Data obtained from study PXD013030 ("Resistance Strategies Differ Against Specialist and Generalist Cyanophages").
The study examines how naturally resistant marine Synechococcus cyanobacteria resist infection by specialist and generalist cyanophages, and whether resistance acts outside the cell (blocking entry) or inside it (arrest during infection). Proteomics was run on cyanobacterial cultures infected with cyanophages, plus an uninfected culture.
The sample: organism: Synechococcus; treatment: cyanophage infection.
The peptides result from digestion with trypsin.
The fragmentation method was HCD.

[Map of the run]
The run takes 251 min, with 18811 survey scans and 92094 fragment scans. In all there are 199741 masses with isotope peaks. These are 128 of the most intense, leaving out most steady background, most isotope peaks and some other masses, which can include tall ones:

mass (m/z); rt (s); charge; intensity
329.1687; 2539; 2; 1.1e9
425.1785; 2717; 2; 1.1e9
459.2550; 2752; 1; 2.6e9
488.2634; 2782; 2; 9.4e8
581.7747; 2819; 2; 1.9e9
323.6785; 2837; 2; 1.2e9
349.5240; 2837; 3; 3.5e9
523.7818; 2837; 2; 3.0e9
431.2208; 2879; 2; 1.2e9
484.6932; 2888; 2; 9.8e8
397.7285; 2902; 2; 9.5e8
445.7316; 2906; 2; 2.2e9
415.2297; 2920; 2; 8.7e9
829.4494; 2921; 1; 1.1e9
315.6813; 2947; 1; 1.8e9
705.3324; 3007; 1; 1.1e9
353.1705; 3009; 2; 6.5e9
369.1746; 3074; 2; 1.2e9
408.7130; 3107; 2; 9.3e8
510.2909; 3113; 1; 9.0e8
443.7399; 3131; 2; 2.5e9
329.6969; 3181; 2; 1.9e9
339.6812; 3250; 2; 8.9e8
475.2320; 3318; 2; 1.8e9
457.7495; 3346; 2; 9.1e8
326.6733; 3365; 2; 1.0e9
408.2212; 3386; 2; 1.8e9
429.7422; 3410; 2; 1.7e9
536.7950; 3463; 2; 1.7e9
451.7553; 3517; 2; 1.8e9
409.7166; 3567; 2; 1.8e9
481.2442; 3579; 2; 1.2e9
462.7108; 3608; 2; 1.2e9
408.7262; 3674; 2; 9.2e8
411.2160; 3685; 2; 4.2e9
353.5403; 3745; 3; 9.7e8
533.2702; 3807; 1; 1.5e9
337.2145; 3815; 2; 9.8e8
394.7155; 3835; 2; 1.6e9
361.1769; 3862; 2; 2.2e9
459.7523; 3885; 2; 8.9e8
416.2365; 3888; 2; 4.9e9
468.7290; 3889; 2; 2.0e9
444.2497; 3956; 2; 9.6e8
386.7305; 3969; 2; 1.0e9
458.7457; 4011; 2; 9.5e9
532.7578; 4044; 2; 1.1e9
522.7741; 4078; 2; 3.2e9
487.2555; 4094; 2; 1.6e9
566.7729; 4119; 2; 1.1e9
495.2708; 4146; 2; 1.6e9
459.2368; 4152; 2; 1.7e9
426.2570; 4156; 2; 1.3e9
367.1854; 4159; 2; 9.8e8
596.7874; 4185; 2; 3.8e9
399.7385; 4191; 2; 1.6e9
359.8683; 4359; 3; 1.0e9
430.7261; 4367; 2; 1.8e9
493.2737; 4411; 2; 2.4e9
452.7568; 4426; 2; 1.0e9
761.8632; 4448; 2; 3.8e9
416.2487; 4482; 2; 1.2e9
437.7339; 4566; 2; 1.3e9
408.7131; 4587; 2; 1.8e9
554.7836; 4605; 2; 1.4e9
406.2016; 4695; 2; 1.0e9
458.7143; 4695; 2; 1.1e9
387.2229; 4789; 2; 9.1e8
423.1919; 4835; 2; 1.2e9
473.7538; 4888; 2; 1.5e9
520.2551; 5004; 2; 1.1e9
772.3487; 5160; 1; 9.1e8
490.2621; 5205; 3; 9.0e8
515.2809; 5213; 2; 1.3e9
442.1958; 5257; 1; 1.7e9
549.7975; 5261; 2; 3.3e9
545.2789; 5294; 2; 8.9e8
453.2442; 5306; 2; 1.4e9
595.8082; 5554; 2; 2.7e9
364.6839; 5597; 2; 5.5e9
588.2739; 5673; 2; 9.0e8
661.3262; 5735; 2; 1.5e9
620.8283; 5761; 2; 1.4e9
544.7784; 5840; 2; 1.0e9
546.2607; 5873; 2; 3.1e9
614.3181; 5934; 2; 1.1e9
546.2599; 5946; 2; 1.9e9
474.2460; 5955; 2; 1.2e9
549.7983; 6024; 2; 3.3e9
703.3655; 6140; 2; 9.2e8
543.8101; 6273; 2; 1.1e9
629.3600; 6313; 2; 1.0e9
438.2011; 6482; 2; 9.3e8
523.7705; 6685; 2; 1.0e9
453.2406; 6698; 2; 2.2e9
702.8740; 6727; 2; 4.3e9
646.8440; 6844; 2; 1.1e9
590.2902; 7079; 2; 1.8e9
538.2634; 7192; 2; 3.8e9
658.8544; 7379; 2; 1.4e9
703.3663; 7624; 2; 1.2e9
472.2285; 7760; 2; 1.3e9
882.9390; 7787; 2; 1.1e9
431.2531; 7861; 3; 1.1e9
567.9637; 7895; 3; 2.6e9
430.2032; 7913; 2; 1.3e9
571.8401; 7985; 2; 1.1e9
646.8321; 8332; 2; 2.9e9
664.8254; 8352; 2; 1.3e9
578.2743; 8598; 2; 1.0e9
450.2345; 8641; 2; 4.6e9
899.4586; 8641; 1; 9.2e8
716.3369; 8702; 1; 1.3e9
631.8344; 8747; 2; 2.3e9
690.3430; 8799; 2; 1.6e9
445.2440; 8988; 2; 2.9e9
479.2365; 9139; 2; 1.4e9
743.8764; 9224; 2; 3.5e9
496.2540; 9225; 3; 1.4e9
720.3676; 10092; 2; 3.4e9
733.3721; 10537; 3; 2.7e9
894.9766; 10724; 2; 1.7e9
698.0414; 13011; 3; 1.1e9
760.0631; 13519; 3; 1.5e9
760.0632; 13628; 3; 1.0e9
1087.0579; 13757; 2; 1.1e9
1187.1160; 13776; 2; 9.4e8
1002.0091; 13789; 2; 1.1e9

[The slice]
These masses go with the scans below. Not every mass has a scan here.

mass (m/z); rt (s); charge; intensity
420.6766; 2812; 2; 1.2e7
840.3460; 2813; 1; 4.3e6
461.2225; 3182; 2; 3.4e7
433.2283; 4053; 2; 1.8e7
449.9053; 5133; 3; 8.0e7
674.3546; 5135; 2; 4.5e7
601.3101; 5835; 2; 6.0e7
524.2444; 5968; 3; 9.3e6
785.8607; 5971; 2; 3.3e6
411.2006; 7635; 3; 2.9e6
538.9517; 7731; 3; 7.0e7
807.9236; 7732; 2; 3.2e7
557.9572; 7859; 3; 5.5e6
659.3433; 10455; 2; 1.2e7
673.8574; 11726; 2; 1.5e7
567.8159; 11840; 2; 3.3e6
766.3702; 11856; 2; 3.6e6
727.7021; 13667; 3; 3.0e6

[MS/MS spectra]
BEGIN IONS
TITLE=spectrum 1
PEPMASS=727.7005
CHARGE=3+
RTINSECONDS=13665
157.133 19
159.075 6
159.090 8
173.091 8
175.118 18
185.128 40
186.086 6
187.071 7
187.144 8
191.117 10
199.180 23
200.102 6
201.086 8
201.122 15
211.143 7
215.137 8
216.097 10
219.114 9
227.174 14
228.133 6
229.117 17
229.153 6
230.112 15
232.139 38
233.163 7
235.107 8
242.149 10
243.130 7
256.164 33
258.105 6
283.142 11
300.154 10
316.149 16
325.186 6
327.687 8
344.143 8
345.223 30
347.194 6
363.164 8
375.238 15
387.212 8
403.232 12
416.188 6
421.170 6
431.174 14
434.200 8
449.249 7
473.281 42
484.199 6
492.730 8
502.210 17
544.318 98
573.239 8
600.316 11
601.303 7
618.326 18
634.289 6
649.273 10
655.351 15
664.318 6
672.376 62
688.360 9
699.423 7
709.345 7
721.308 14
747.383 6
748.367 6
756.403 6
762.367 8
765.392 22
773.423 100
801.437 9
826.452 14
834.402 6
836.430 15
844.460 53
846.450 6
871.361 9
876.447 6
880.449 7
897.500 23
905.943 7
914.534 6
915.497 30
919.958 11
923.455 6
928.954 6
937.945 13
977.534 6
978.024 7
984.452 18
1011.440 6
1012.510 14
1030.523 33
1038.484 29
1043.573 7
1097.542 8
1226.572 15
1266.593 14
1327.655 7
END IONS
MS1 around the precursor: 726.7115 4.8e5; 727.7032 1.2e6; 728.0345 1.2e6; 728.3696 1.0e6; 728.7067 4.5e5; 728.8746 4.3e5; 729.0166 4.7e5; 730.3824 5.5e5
Candidate sequences:
1. LAAFSQFASDLDAATQAQLGR (0.99)
Annotation: {"773.423": "y7", "544.318": "y5", "672.376": "y6", "844.460": "y8", "473.281": "y4", "185.128": "b2", "232.139": "y2", "1030.523": "y10", "256.164": "b3", "345.223": "y3", "915.497": "y9", "1038.484": "b10", "765.392": "b7", "157.133": "a2", "175.118": "y1", "618.326": "b6", "229.117": "int(DL)", "316.149": "int(SDL)", "836.430": "b8", "230.112": "int(TQ)", "201.122": "int(DL-28)", "375.238": "a4", "655.351": "y6-17", "826.452": "y8-18", "431.174": "int(SDLD)", "1012.510": "y10-18", "1266.593": "b12", "403.232": "b4", "600.316": "b6-18", "216.097": "int(SQ)", "242.149": "int(QL)", "191.117": "int(AF-28)", "300.154": "int(LDA)", "219.114": "int(AF)", "434.200": "int(AFSQ)", "173.091": "int(AT)", "387.212": "y7^2+", "235.107": "int(FS)", "344.143": "int(DLD)", "363.164": "int(FSQ)", "449.249": "y9-18^2+", "187.071": "int(DA)", "1327.655": "y13-18", "923.455": "b9", "756.403": "y7-17", "748.367": "b7-17", "747.383": "b7-18", "159.075": "int(AS)", "421.170": "int(FASD)", "258.105": "int(DAA)", "200.102": "int(QA)"}

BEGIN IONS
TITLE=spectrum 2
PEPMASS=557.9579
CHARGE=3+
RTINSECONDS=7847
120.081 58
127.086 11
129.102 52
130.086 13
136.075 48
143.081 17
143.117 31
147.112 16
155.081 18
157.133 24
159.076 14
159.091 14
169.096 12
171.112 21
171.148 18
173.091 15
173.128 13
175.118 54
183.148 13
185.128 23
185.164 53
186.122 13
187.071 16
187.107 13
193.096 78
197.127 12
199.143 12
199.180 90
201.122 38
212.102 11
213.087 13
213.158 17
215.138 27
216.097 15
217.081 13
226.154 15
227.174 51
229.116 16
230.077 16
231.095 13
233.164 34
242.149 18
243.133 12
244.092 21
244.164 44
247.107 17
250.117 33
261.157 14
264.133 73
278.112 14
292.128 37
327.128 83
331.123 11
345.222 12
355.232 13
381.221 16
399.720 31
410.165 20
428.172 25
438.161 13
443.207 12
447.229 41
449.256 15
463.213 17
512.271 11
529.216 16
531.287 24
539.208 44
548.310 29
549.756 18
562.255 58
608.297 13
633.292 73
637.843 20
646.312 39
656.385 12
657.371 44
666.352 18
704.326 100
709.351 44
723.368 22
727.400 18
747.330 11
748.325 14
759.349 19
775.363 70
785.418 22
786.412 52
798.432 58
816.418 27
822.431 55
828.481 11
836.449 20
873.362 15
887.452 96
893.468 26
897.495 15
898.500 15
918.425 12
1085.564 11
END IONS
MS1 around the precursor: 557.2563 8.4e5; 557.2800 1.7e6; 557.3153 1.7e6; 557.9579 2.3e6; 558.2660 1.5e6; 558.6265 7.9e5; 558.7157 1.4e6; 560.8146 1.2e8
Candidate sequences:
1. K(cam)TPLTEAVAAADSQGR (0.60)
2. (cam)-KTPLTEAVAAADSQGR (0.10)
3. KTPLTE(cam)AVAAADSQGR (0.05)
Localization is not certain.
Annotation for the first candidate: {"704.326": "y7", "633.292": "y6", "775.363": "y8", "798.432": "b7", "562.255": "y5", "175.118": "y1", "447.229": "y4", "399.720": "b7^2+", "727.400": "b6", "898.500": "b8 isotope", "449.256": "b8^2+", "897.495": "b8"}

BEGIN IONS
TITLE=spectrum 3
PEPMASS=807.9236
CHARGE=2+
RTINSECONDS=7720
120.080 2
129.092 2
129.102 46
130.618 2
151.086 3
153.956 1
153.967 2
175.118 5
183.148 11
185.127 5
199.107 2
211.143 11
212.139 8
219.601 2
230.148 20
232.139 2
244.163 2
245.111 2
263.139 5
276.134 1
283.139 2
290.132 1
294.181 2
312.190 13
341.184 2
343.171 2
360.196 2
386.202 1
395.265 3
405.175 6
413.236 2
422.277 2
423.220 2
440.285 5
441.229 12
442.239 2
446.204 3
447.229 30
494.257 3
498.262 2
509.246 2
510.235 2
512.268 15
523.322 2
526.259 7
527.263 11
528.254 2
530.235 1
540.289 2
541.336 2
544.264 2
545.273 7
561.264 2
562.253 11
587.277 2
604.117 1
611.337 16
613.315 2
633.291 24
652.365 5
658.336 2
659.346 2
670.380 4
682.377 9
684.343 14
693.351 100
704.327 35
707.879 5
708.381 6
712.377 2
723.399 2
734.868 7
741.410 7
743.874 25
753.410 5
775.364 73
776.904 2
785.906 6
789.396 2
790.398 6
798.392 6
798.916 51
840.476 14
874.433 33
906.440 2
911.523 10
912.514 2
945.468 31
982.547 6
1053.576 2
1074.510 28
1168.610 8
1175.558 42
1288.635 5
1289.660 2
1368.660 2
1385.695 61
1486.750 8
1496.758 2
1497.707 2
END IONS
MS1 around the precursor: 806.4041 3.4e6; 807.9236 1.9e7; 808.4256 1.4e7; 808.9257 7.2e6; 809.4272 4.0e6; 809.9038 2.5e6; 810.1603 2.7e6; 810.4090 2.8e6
Candidate sequences:
1. KTPLTEAVAAADSQGR (0.99)
Annotation: {"693.351": "y14^2+", "775.364": "y8", "1385.695": "y14", "798.916": "parent-18^2+", "1175.558": "y12", "704.327": "y7", "874.433": "y9", "945.468": "y10", "447.229": "y4", "1074.510": "y11", "743.874": "y15^2+", "633.291": "y6", "230.148": "b2", "611.337": "int(PLTEAV)", "512.268": "int(PLTEA)", "840.476": "b8", "684.343": "y14-18^2+", "312.190": "int(TPL)", "441.229": "int(PLTE)", "562.253": "y5", "183.148": "int(PL-28)", "211.143": "int(PL)", "911.523": "b9", "1168.610": "b12", "212.139": "b2-18", "1486.750": "y15", "734.868": "y15-18^2+", "741.410": "b7", "982.547": "b10", "1288.635": "y13", "440.285": "b4", "175.118": "y1", "652.365": "b6-18", "670.380": "b6", "413.236": "int(TPLT)", "294.181": "int(TPL-18)", "360.196": "y3", "232.139": "y2", "199.107": "int(TP)", "343.171": "y3-17", "723.399": "b7-18", "541.336": "b5", "422.277": "b4-18", "1368.660": "y14-17", "523.322": "b5-18"}

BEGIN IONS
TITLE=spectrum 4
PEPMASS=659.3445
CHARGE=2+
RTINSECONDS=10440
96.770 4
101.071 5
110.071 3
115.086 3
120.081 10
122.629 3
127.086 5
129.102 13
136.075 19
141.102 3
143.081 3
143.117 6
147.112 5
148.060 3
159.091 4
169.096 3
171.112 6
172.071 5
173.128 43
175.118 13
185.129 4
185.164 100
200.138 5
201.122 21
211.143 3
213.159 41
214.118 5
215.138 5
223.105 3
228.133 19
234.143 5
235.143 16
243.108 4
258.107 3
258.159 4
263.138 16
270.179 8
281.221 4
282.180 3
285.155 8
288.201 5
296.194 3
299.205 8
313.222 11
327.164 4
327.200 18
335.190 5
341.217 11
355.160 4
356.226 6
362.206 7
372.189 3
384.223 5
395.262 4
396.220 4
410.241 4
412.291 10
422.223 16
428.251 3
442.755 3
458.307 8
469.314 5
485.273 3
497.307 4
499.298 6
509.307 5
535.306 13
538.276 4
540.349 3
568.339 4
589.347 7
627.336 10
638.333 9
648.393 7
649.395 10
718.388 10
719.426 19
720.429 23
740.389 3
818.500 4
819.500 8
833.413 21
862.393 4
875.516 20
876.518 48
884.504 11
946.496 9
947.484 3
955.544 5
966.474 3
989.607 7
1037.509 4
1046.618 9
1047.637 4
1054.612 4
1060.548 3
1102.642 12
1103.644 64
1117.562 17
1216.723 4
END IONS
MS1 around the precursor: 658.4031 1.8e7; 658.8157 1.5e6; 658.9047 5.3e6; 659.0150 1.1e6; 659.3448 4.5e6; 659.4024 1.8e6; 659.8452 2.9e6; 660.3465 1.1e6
Candidate sequences:
1. SLGNLDEMGIIR (0.99)
Annotation: {"173.128": "a2", "833.413": "y7", "201.122": "b2", "1117.562": "y10", "175.118": "y1", "718.388": "y6", "946.496": "y8", "458.307": "y4", "589.347": "y5", "288.201": "y2", "355.160": "b4-17", "1060.548": "y9", "372.189": "b4", "485.273": "b5"}

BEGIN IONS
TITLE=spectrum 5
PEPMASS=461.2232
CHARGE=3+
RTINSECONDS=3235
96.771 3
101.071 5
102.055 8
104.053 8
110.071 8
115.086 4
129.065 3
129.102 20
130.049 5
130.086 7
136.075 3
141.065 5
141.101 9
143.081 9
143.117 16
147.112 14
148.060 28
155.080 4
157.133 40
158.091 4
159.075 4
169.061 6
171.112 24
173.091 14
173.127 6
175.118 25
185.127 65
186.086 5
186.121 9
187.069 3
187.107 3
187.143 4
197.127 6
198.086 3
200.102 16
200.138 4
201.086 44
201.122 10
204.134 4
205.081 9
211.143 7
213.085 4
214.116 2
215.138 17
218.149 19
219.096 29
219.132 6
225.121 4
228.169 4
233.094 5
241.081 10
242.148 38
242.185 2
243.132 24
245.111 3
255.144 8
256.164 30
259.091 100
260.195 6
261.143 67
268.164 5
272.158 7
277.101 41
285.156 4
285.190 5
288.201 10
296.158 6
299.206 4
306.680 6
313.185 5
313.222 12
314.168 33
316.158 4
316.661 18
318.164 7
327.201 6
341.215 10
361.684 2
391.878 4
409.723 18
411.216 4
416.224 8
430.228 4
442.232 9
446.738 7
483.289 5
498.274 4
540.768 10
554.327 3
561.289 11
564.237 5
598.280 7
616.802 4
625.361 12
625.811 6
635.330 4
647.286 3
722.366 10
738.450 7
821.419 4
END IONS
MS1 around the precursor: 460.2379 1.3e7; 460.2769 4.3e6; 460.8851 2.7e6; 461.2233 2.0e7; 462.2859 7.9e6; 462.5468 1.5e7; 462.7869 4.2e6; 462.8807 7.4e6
Candidate sequences:
1. ANN(deam)GMAVSHSHVR at M+1 (0.85)
Annotation: {"175.118": "y1", "540.768": "y10^2+", "722.366": "y6", "104.053": "imm M", "110.071": "imm H", "446.738": "y8^2+", "318.164": "y5^2+", "598.280": "y11^2+", "169.061": "b2-17", "186.086": "b2", "411.216": "y7^2+", "498.274": "y4", "158.091": "a2", "635.330": "y5", "821.419": "y7", "361.684": "y6^2+"}

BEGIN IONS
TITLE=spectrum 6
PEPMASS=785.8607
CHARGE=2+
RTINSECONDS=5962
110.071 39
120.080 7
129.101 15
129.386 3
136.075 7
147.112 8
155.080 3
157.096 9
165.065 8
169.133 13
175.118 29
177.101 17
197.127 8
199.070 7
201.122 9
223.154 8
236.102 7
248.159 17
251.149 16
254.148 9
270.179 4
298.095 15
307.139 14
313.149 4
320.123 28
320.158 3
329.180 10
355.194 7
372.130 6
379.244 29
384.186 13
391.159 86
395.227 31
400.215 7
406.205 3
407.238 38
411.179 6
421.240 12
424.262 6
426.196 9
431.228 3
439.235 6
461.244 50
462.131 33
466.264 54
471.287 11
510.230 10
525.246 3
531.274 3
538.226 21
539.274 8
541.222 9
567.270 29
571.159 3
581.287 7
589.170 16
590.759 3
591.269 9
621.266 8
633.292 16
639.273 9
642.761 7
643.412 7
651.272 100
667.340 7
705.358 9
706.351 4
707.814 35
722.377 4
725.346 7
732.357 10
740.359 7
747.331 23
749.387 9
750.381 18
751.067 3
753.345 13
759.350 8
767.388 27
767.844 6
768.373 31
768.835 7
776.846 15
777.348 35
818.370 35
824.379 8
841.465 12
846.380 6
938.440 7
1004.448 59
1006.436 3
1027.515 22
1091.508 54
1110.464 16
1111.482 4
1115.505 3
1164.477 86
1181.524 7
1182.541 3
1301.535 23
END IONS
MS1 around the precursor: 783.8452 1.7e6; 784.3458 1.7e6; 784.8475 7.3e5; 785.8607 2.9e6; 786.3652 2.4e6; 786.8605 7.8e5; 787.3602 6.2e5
Candidate sequences:
1. GVLHC(cam)WANGDGTQR (0.99)
Annotation: {"651.272": "y11^2+", "1164.477": "y10", "1004.448": "y9", "461.244": "y4", "110.071": "imm H", "407.238": "b4", "818.370": "y8", "707.814": "y12^2+", "777.348": "parent-17^2+", "379.244": "a4", "175.118": "y1", "567.270": "b5", "1301.535": "y11", "747.331": "y7", "251.149": "int(LH)", "633.292": "y6", "1110.464": "b10", "776.846": "parent-18^2+", "129.101": "a2", "298.095": "int(HC(cam))", "753.345": "b6", "157.096": "b2", "824.379": "b7", "539.274": "a5", "223.154": "int(LH-28)", "642.761": "y11-17^2+", "725.346": "a6", "411.179": "int(LHC(cam))", "270.179": "b3"}

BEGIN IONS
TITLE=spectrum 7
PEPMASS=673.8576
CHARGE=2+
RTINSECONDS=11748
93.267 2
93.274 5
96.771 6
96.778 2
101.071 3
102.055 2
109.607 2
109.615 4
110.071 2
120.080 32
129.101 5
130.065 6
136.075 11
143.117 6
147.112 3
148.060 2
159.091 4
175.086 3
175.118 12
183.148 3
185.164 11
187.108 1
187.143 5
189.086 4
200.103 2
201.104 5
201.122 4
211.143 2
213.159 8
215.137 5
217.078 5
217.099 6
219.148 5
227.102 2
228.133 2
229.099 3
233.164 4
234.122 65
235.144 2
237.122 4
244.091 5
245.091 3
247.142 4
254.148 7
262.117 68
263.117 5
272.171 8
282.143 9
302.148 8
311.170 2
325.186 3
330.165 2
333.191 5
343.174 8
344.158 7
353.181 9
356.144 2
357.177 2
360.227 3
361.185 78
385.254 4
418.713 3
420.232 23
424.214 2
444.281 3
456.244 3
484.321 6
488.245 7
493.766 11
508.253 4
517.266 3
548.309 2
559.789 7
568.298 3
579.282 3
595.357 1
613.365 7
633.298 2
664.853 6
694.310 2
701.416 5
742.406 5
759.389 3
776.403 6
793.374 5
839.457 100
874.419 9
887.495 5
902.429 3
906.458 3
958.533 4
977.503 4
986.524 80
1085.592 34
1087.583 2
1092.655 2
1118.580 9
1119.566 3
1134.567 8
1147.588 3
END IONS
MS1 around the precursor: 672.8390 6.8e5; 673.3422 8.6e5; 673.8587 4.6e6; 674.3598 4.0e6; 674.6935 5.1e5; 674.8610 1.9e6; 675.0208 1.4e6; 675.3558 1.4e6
Candidate sequences:
1. NFVFPEEVLPR (0.99)
Annotation: {"839.457": "y7", "986.524": "y8", "361.185": "b3", "262.117": "b2", "234.122": "a2", "1085.592": "y9", "120.080": "imm F", "420.232": "y7^2+", "175.118": "y1", "493.766": "y8^2+", "185.164": "int(VL-28)", "272.171": "y2", "343.174": "b3-18", "213.159": "int(VL)", "613.365": "y5", "344.158": "b3-17", "664.853": "parent-18^2+", "484.321": "y4", "333.191": "a3", "742.406": "y6", "219.148": "int(FV-28)", "247.142": "int(FV)", "385.254": "y3", "508.253": "b4", "183.148": "int(LP-28)", "568.298": "int(PEEVL)", "245.091": "b2-17", "227.102": "int(PE)", "102.055": "imm E", "211.143": "int(LP)", "356.144": "int(PEE)", "595.357": "y5-18"}

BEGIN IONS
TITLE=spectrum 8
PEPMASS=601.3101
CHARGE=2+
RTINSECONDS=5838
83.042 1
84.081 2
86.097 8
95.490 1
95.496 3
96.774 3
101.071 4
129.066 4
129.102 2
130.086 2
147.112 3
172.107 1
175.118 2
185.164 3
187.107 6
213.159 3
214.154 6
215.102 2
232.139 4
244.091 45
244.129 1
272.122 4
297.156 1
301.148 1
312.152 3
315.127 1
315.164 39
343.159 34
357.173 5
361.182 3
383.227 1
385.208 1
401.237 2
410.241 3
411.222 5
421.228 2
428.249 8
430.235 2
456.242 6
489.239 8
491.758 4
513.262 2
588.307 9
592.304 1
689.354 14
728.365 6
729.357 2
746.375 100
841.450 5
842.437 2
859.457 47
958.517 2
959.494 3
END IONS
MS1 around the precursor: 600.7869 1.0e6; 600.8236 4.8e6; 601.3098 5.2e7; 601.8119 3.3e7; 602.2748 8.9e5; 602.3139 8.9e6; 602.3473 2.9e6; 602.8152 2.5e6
Candidate sequences:
1. AGDVIGTVQEGR (0.99)
Annotation: {"746.375": "y7", "859.457": "y8", "244.091": "b3", "315.164": "a4", "343.159": "b4", "689.354": "y6", "588.307": "y5", "428.249": "a5", "489.239": "y4", "86.097": "imm L/I", "728.365": "y7-18", "456.242": "b5", "187.107": "int(DV-28)", "357.173": "int(VQE)", "129.066": "b2", "232.139": "y2", "101.071": "a2", "272.122": "int(GDV)", "213.159": "int(VI)", "185.164": "int(VI-28)", "361.182": "y3", "513.262": "b6", "430.235": "y8^2+", "842.437": "y8-17", "421.228": "y8-18^2+", "215.102": "int(DV)", "175.118": "y1", "958.517": "y9", "315.127": "int(QEG)", "592.304": "parent-18^2+", "385.208": "int(GDVI)"}

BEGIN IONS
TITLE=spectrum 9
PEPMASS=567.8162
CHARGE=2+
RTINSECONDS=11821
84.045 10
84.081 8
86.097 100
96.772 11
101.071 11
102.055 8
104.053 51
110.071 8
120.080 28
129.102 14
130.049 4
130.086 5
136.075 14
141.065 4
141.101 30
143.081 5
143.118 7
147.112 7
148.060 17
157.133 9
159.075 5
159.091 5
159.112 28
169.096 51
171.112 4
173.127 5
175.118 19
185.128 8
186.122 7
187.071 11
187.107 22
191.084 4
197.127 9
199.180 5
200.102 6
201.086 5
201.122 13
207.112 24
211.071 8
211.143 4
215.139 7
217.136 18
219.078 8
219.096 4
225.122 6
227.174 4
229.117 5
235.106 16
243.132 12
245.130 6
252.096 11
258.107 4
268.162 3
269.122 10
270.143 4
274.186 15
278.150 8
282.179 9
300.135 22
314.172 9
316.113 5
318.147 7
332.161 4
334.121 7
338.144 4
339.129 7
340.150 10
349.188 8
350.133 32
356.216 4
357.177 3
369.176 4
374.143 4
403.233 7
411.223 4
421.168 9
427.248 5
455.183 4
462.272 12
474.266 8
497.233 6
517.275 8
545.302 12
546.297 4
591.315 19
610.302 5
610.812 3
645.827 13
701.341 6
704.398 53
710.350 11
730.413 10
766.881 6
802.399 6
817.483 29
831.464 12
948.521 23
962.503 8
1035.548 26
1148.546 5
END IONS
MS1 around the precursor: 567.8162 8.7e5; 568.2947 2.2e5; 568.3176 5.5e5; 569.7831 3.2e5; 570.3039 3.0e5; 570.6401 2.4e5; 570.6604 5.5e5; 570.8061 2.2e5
Candidate sequences:
1. VSMILELAMK (0.99)
Annotation: {"86.097": "imm L/I", "704.398": "y6", "169.096": "b2-18", "104.053": "imm M", "817.483": "y7", "159.112": "a2", "1035.548": "y9", "948.521": "y8", "187.107": "b2", "300.135": "b3-18", "591.315": "y5", "129.102": "y1-18", "462.272": "y4", "84.045": "imm E-18", "278.150": "y2", "102.055": "imm E", "349.188": "y3", "84.081": "imm K-17", "318.147": "b3", "147.112": "y1", "130.086": "y1-17", "356.216": "int(ILE)", "332.161": "y3-17"}

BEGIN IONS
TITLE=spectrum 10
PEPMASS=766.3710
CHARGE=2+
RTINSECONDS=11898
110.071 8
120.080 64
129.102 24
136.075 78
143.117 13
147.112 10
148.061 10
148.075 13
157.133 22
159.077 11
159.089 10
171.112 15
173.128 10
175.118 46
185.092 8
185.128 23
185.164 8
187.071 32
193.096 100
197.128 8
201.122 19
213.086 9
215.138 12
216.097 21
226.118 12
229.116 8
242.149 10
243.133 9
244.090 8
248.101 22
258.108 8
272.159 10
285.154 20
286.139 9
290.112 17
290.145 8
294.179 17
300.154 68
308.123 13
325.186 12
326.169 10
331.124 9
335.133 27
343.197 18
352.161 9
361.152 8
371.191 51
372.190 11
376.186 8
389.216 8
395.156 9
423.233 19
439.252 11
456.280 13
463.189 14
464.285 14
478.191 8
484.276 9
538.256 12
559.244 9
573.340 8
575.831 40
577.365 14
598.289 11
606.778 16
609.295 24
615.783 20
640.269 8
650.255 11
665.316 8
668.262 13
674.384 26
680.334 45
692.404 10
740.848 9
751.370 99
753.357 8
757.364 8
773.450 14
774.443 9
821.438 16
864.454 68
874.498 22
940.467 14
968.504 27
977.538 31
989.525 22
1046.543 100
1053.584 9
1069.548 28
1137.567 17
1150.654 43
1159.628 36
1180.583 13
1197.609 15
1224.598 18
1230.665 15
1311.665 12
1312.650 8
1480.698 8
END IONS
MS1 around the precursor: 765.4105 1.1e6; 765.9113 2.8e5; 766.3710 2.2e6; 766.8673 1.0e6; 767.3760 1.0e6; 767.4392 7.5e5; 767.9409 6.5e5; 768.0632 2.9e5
Candidate sequences:
1. SGYSC(cam)LIAAADTFR (0.90)
Annotation: {"751.370": "y7", "136.075": "imm Y", "864.454": "y8", "120.080": "imm F", "175.118": "y1", "680.334": "y6", "977.538": "y9", "609.295": "y5", "423.233": "y3", "1224.598": "y11", "1137.567": "y10", "290.112": "b3-18", "308.123": "b3", "668.262": "b6", "538.256": "y4", "650.255": "b6-18", "395.156": "b4", "361.152": "int(SC(cam)L)", "640.269": "a6", "258.108": "int(AAD)", "376.186": "y7^2+"}

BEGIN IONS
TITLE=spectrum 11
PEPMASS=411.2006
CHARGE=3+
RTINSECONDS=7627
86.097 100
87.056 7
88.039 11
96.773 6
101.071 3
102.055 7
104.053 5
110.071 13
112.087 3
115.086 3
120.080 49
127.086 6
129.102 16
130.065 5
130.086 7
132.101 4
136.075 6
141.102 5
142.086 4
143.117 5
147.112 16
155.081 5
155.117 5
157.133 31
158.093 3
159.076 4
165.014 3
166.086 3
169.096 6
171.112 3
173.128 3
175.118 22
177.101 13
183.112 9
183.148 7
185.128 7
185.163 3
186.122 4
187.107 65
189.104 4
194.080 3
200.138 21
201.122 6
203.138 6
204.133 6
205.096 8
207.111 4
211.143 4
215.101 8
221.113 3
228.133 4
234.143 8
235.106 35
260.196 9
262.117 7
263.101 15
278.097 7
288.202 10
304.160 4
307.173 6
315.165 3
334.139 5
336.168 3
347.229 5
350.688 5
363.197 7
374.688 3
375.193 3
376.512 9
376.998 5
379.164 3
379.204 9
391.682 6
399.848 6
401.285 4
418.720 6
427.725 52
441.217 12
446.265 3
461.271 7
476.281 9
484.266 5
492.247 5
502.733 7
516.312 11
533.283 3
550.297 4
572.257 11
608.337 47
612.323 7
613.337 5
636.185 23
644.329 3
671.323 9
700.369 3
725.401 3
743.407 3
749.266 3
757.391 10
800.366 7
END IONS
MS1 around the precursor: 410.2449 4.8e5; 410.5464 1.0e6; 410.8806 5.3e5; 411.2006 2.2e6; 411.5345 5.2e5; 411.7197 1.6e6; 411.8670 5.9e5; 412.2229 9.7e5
Candidate sequences:
1. NIGFEVMHER (0.90)
Annotation: {"86.097": "imm L/I", "120.080": "imm F", "175.118": "y1", "200.138": "a2", "110.071": "imm H", "441.217": "y3", "572.257": "y4", "671.323": "y5", "800.366": "y6", "502.733": "y8^2+", "102.055": "imm E", "87.056": "a1", "391.682": "y6-18^2+", "334.139": "int(GFE)", "104.053": "imm M", "304.160": "y2", "228.133": "b2", "336.168": "y5^2+", "221.113": "y3^2+", "158.093": "y1-17", "112.087": "imm R-17"}

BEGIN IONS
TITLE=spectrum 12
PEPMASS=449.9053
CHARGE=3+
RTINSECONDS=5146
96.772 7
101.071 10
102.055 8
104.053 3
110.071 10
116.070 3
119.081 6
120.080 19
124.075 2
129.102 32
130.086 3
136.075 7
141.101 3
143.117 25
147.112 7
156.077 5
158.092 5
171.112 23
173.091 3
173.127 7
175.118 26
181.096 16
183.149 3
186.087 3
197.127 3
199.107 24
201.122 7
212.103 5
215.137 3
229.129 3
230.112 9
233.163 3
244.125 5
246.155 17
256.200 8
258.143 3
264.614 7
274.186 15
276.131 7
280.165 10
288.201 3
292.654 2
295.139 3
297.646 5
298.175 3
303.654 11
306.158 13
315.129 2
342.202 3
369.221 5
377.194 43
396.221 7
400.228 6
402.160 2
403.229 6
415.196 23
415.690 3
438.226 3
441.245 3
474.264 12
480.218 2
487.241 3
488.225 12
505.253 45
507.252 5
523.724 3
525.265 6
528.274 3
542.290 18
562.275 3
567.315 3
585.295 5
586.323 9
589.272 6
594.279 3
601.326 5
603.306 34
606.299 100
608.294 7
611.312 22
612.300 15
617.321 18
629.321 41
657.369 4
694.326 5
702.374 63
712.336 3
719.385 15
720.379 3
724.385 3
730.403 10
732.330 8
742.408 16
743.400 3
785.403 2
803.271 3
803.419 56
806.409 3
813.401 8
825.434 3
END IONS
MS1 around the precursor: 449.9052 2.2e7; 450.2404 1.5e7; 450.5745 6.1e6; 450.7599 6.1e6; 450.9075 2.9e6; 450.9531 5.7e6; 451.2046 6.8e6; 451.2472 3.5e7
Candidate sequences: no confident match

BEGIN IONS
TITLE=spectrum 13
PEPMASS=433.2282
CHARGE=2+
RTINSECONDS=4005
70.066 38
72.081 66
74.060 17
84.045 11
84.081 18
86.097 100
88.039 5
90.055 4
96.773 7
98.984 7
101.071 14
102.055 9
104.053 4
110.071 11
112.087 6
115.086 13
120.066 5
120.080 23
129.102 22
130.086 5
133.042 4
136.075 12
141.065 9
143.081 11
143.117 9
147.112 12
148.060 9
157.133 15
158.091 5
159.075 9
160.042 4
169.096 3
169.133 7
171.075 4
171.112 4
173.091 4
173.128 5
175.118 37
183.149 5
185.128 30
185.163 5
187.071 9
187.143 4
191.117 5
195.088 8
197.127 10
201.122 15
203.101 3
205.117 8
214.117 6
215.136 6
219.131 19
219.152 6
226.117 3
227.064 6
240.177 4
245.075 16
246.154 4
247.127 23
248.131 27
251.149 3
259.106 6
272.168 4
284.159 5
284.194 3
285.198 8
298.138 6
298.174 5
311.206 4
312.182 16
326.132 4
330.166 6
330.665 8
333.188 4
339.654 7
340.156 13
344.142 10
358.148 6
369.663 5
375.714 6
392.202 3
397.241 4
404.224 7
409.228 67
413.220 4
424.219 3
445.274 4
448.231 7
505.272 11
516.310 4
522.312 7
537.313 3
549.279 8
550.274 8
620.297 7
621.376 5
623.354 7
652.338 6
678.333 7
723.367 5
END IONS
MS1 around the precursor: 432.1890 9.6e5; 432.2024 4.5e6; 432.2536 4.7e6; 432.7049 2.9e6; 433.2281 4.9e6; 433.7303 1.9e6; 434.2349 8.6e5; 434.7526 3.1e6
Candidate sequences:
1. AAAFTASAR (0.90)
Annotation: {"175.118": "y1", "120.080": "imm F", "74.060": "imm T", "115.086": "a2", "143.081": "b2", "505.272": "y5", "404.224": "y4", "620.297": "b7", "112.087": "imm R-17", "214.117": "b3", "652.338": "y6", "158.091": "y1-17", "723.367": "y7", "333.188": "y3", "246.154": "y2", "424.219": "parent-18^2+"}

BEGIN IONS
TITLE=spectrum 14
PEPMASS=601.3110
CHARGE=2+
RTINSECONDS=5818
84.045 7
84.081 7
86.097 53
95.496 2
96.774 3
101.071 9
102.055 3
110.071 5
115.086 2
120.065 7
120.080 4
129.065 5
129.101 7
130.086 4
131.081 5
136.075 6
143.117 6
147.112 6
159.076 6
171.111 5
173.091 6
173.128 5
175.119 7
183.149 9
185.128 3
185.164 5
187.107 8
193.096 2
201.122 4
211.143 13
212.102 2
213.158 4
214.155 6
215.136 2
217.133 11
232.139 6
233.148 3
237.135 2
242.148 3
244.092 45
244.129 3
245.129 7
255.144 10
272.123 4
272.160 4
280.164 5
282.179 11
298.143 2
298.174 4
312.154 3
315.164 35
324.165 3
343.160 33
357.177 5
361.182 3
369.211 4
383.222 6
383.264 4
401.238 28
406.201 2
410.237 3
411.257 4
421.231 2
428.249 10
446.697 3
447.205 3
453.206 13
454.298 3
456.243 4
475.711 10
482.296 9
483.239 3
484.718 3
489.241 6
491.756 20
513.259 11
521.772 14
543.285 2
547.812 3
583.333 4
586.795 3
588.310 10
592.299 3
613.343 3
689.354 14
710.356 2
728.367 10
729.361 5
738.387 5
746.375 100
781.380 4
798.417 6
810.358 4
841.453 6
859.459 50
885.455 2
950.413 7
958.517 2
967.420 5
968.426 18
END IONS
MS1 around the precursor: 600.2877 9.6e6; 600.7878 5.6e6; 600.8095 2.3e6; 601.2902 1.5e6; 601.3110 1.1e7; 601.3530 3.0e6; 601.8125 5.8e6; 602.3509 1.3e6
The same precursor as scan 8 and at about the same time. Shared peaks include that scan's y1, y2, y3, y4, y5, y6, y7 and y8.
Candidate sequences:
1. AGDVIGTVQEGR (0.99)
Annotation: {"746.375": "y7", "86.097": "imm L/I", "859.459": "y8", "244.092": "b3", "315.164": "a4", "343.160": "b4", "689.354": "y6", "513.259": "b6", "728.367": "y7-18", "588.310": "y5", "428.249": "a5", "101.071": "a2", "175.119": "y1", "84.045": "imm E-18", "489.241": "y4", "143.117": "int(IG-28)", "159.076": "int(GT)", "232.139": "y2", "171.111": "int(IG)", "357.177": "int(VQE)", "185.164": "int(VI-28)", "173.128": "int(TV-28)", "131.081": "int(GT-28)", "129.065": "b2", "272.160": "int(IGT)", "456.243": "b5", "201.122": "int(TV)", "272.123": "int(GDV)", "213.158": "int(VI)", "361.182": "y3", "592.299": "parent-18^2+", "102.055": "imm E", "421.231": "y8-18^2+"}

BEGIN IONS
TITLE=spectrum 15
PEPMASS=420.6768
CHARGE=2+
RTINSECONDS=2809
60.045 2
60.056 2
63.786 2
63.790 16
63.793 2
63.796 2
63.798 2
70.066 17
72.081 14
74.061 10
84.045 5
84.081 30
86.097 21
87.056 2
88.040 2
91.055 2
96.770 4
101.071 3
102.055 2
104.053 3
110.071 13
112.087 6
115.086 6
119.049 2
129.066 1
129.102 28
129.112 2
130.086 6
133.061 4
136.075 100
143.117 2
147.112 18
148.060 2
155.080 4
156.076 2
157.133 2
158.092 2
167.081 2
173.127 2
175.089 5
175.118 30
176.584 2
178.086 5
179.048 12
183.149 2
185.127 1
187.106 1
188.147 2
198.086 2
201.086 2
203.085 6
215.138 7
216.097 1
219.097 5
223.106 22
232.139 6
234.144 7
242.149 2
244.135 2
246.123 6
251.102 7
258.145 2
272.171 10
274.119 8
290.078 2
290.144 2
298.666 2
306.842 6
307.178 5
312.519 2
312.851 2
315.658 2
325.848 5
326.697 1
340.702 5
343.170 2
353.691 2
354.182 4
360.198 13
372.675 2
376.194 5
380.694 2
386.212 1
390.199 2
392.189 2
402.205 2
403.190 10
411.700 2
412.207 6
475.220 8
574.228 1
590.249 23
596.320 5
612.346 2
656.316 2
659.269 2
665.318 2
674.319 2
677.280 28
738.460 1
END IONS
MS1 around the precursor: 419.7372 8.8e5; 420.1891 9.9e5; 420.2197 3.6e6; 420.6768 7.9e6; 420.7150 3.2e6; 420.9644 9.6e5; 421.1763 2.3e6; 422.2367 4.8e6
Candidate sequences:
1. YSDDQGR (0.95)
Annotation: {"136.075": "imm Y", "175.118": "y1", "677.280": "y6", "590.249": "y5", "223.106": "a2", "360.198": "y3", "475.220": "y4", "251.102": "b2", "232.139": "y2", "112.087": "imm R-17", "84.045": "imm Q-17", "101.071": "imm Q", "158.092": "y1-17", "88.040": "imm D", "129.112": "imm R", "659.269": "y6-18", "343.170": "y3-17", "60.045": "imm S"}

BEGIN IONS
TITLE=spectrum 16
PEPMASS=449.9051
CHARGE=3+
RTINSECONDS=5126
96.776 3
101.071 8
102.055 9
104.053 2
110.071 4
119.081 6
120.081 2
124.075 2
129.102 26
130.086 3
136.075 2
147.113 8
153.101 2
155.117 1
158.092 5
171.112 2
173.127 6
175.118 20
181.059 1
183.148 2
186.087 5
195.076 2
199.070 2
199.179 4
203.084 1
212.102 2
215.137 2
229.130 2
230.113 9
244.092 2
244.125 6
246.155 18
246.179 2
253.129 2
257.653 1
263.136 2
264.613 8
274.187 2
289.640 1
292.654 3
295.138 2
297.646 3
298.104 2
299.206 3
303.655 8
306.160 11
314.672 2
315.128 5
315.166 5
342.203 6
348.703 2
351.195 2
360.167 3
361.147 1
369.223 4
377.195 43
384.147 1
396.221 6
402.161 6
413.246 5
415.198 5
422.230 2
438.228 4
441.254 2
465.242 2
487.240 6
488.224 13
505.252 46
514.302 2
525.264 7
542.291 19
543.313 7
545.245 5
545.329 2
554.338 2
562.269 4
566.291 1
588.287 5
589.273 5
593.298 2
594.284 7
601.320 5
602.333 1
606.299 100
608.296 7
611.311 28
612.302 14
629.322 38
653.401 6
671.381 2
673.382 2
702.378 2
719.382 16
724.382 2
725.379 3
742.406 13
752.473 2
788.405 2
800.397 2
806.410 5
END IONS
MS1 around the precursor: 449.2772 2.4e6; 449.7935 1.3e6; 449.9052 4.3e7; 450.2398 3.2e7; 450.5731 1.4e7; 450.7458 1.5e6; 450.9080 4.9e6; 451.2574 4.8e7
Candidate sequences:
1. (cam)-IIEESLGSSDLK (0.90)
Annotation: {"606.299": "y6", "629.322": "b5", "611.311": "b5-18", "129.102": "y1-18", "542.291": "b4", "719.382": "y7", "742.406": "b6", "102.055": "imm E", "303.655": "y6^2+", "147.113": "y1", "601.320": "a5", "588.287": "y6-18", "806.410": "y8", "413.246": "b3", "589.273": "y6-17", "130.086": "y1-17", "788.405": "y8-18", "351.195": "y7-18^2+", "702.378": "y7-17", "724.382": "b6-18", "171.112": "b1"}

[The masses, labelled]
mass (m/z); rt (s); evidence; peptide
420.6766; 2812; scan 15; YSDDQGR
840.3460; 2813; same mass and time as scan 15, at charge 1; YSDDQGR
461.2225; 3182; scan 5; ANN(deam)GMAVSHSHVR at M+1
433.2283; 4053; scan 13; AAAFTASAR
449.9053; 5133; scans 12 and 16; (cam)-IIEESLGSSDLK
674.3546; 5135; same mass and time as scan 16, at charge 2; (cam)-IIEESLGSSDLK
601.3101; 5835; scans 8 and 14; AGDVIGTVQEGR
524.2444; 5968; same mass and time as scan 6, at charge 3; GVLHC(cam)WANGDGTQR
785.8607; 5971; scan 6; GVLHC(cam)WANGDGTQR
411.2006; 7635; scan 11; NIGFEVMHER
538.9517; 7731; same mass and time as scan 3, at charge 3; KTPLTEAVAAADSQGR
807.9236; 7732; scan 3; KTPLTEAVAAADSQGR
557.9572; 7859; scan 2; K(cam)TPLTEAVAAADSQGR (uncertain)
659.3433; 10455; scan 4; SLGNLDEMGIIR
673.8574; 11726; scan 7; NFVFPEEVLPR
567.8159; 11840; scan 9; VSMILELAMK
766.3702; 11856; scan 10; SGYSC(cam)LIAAADTFR
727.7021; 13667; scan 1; LAAFSQFASDLDAATQAQLGR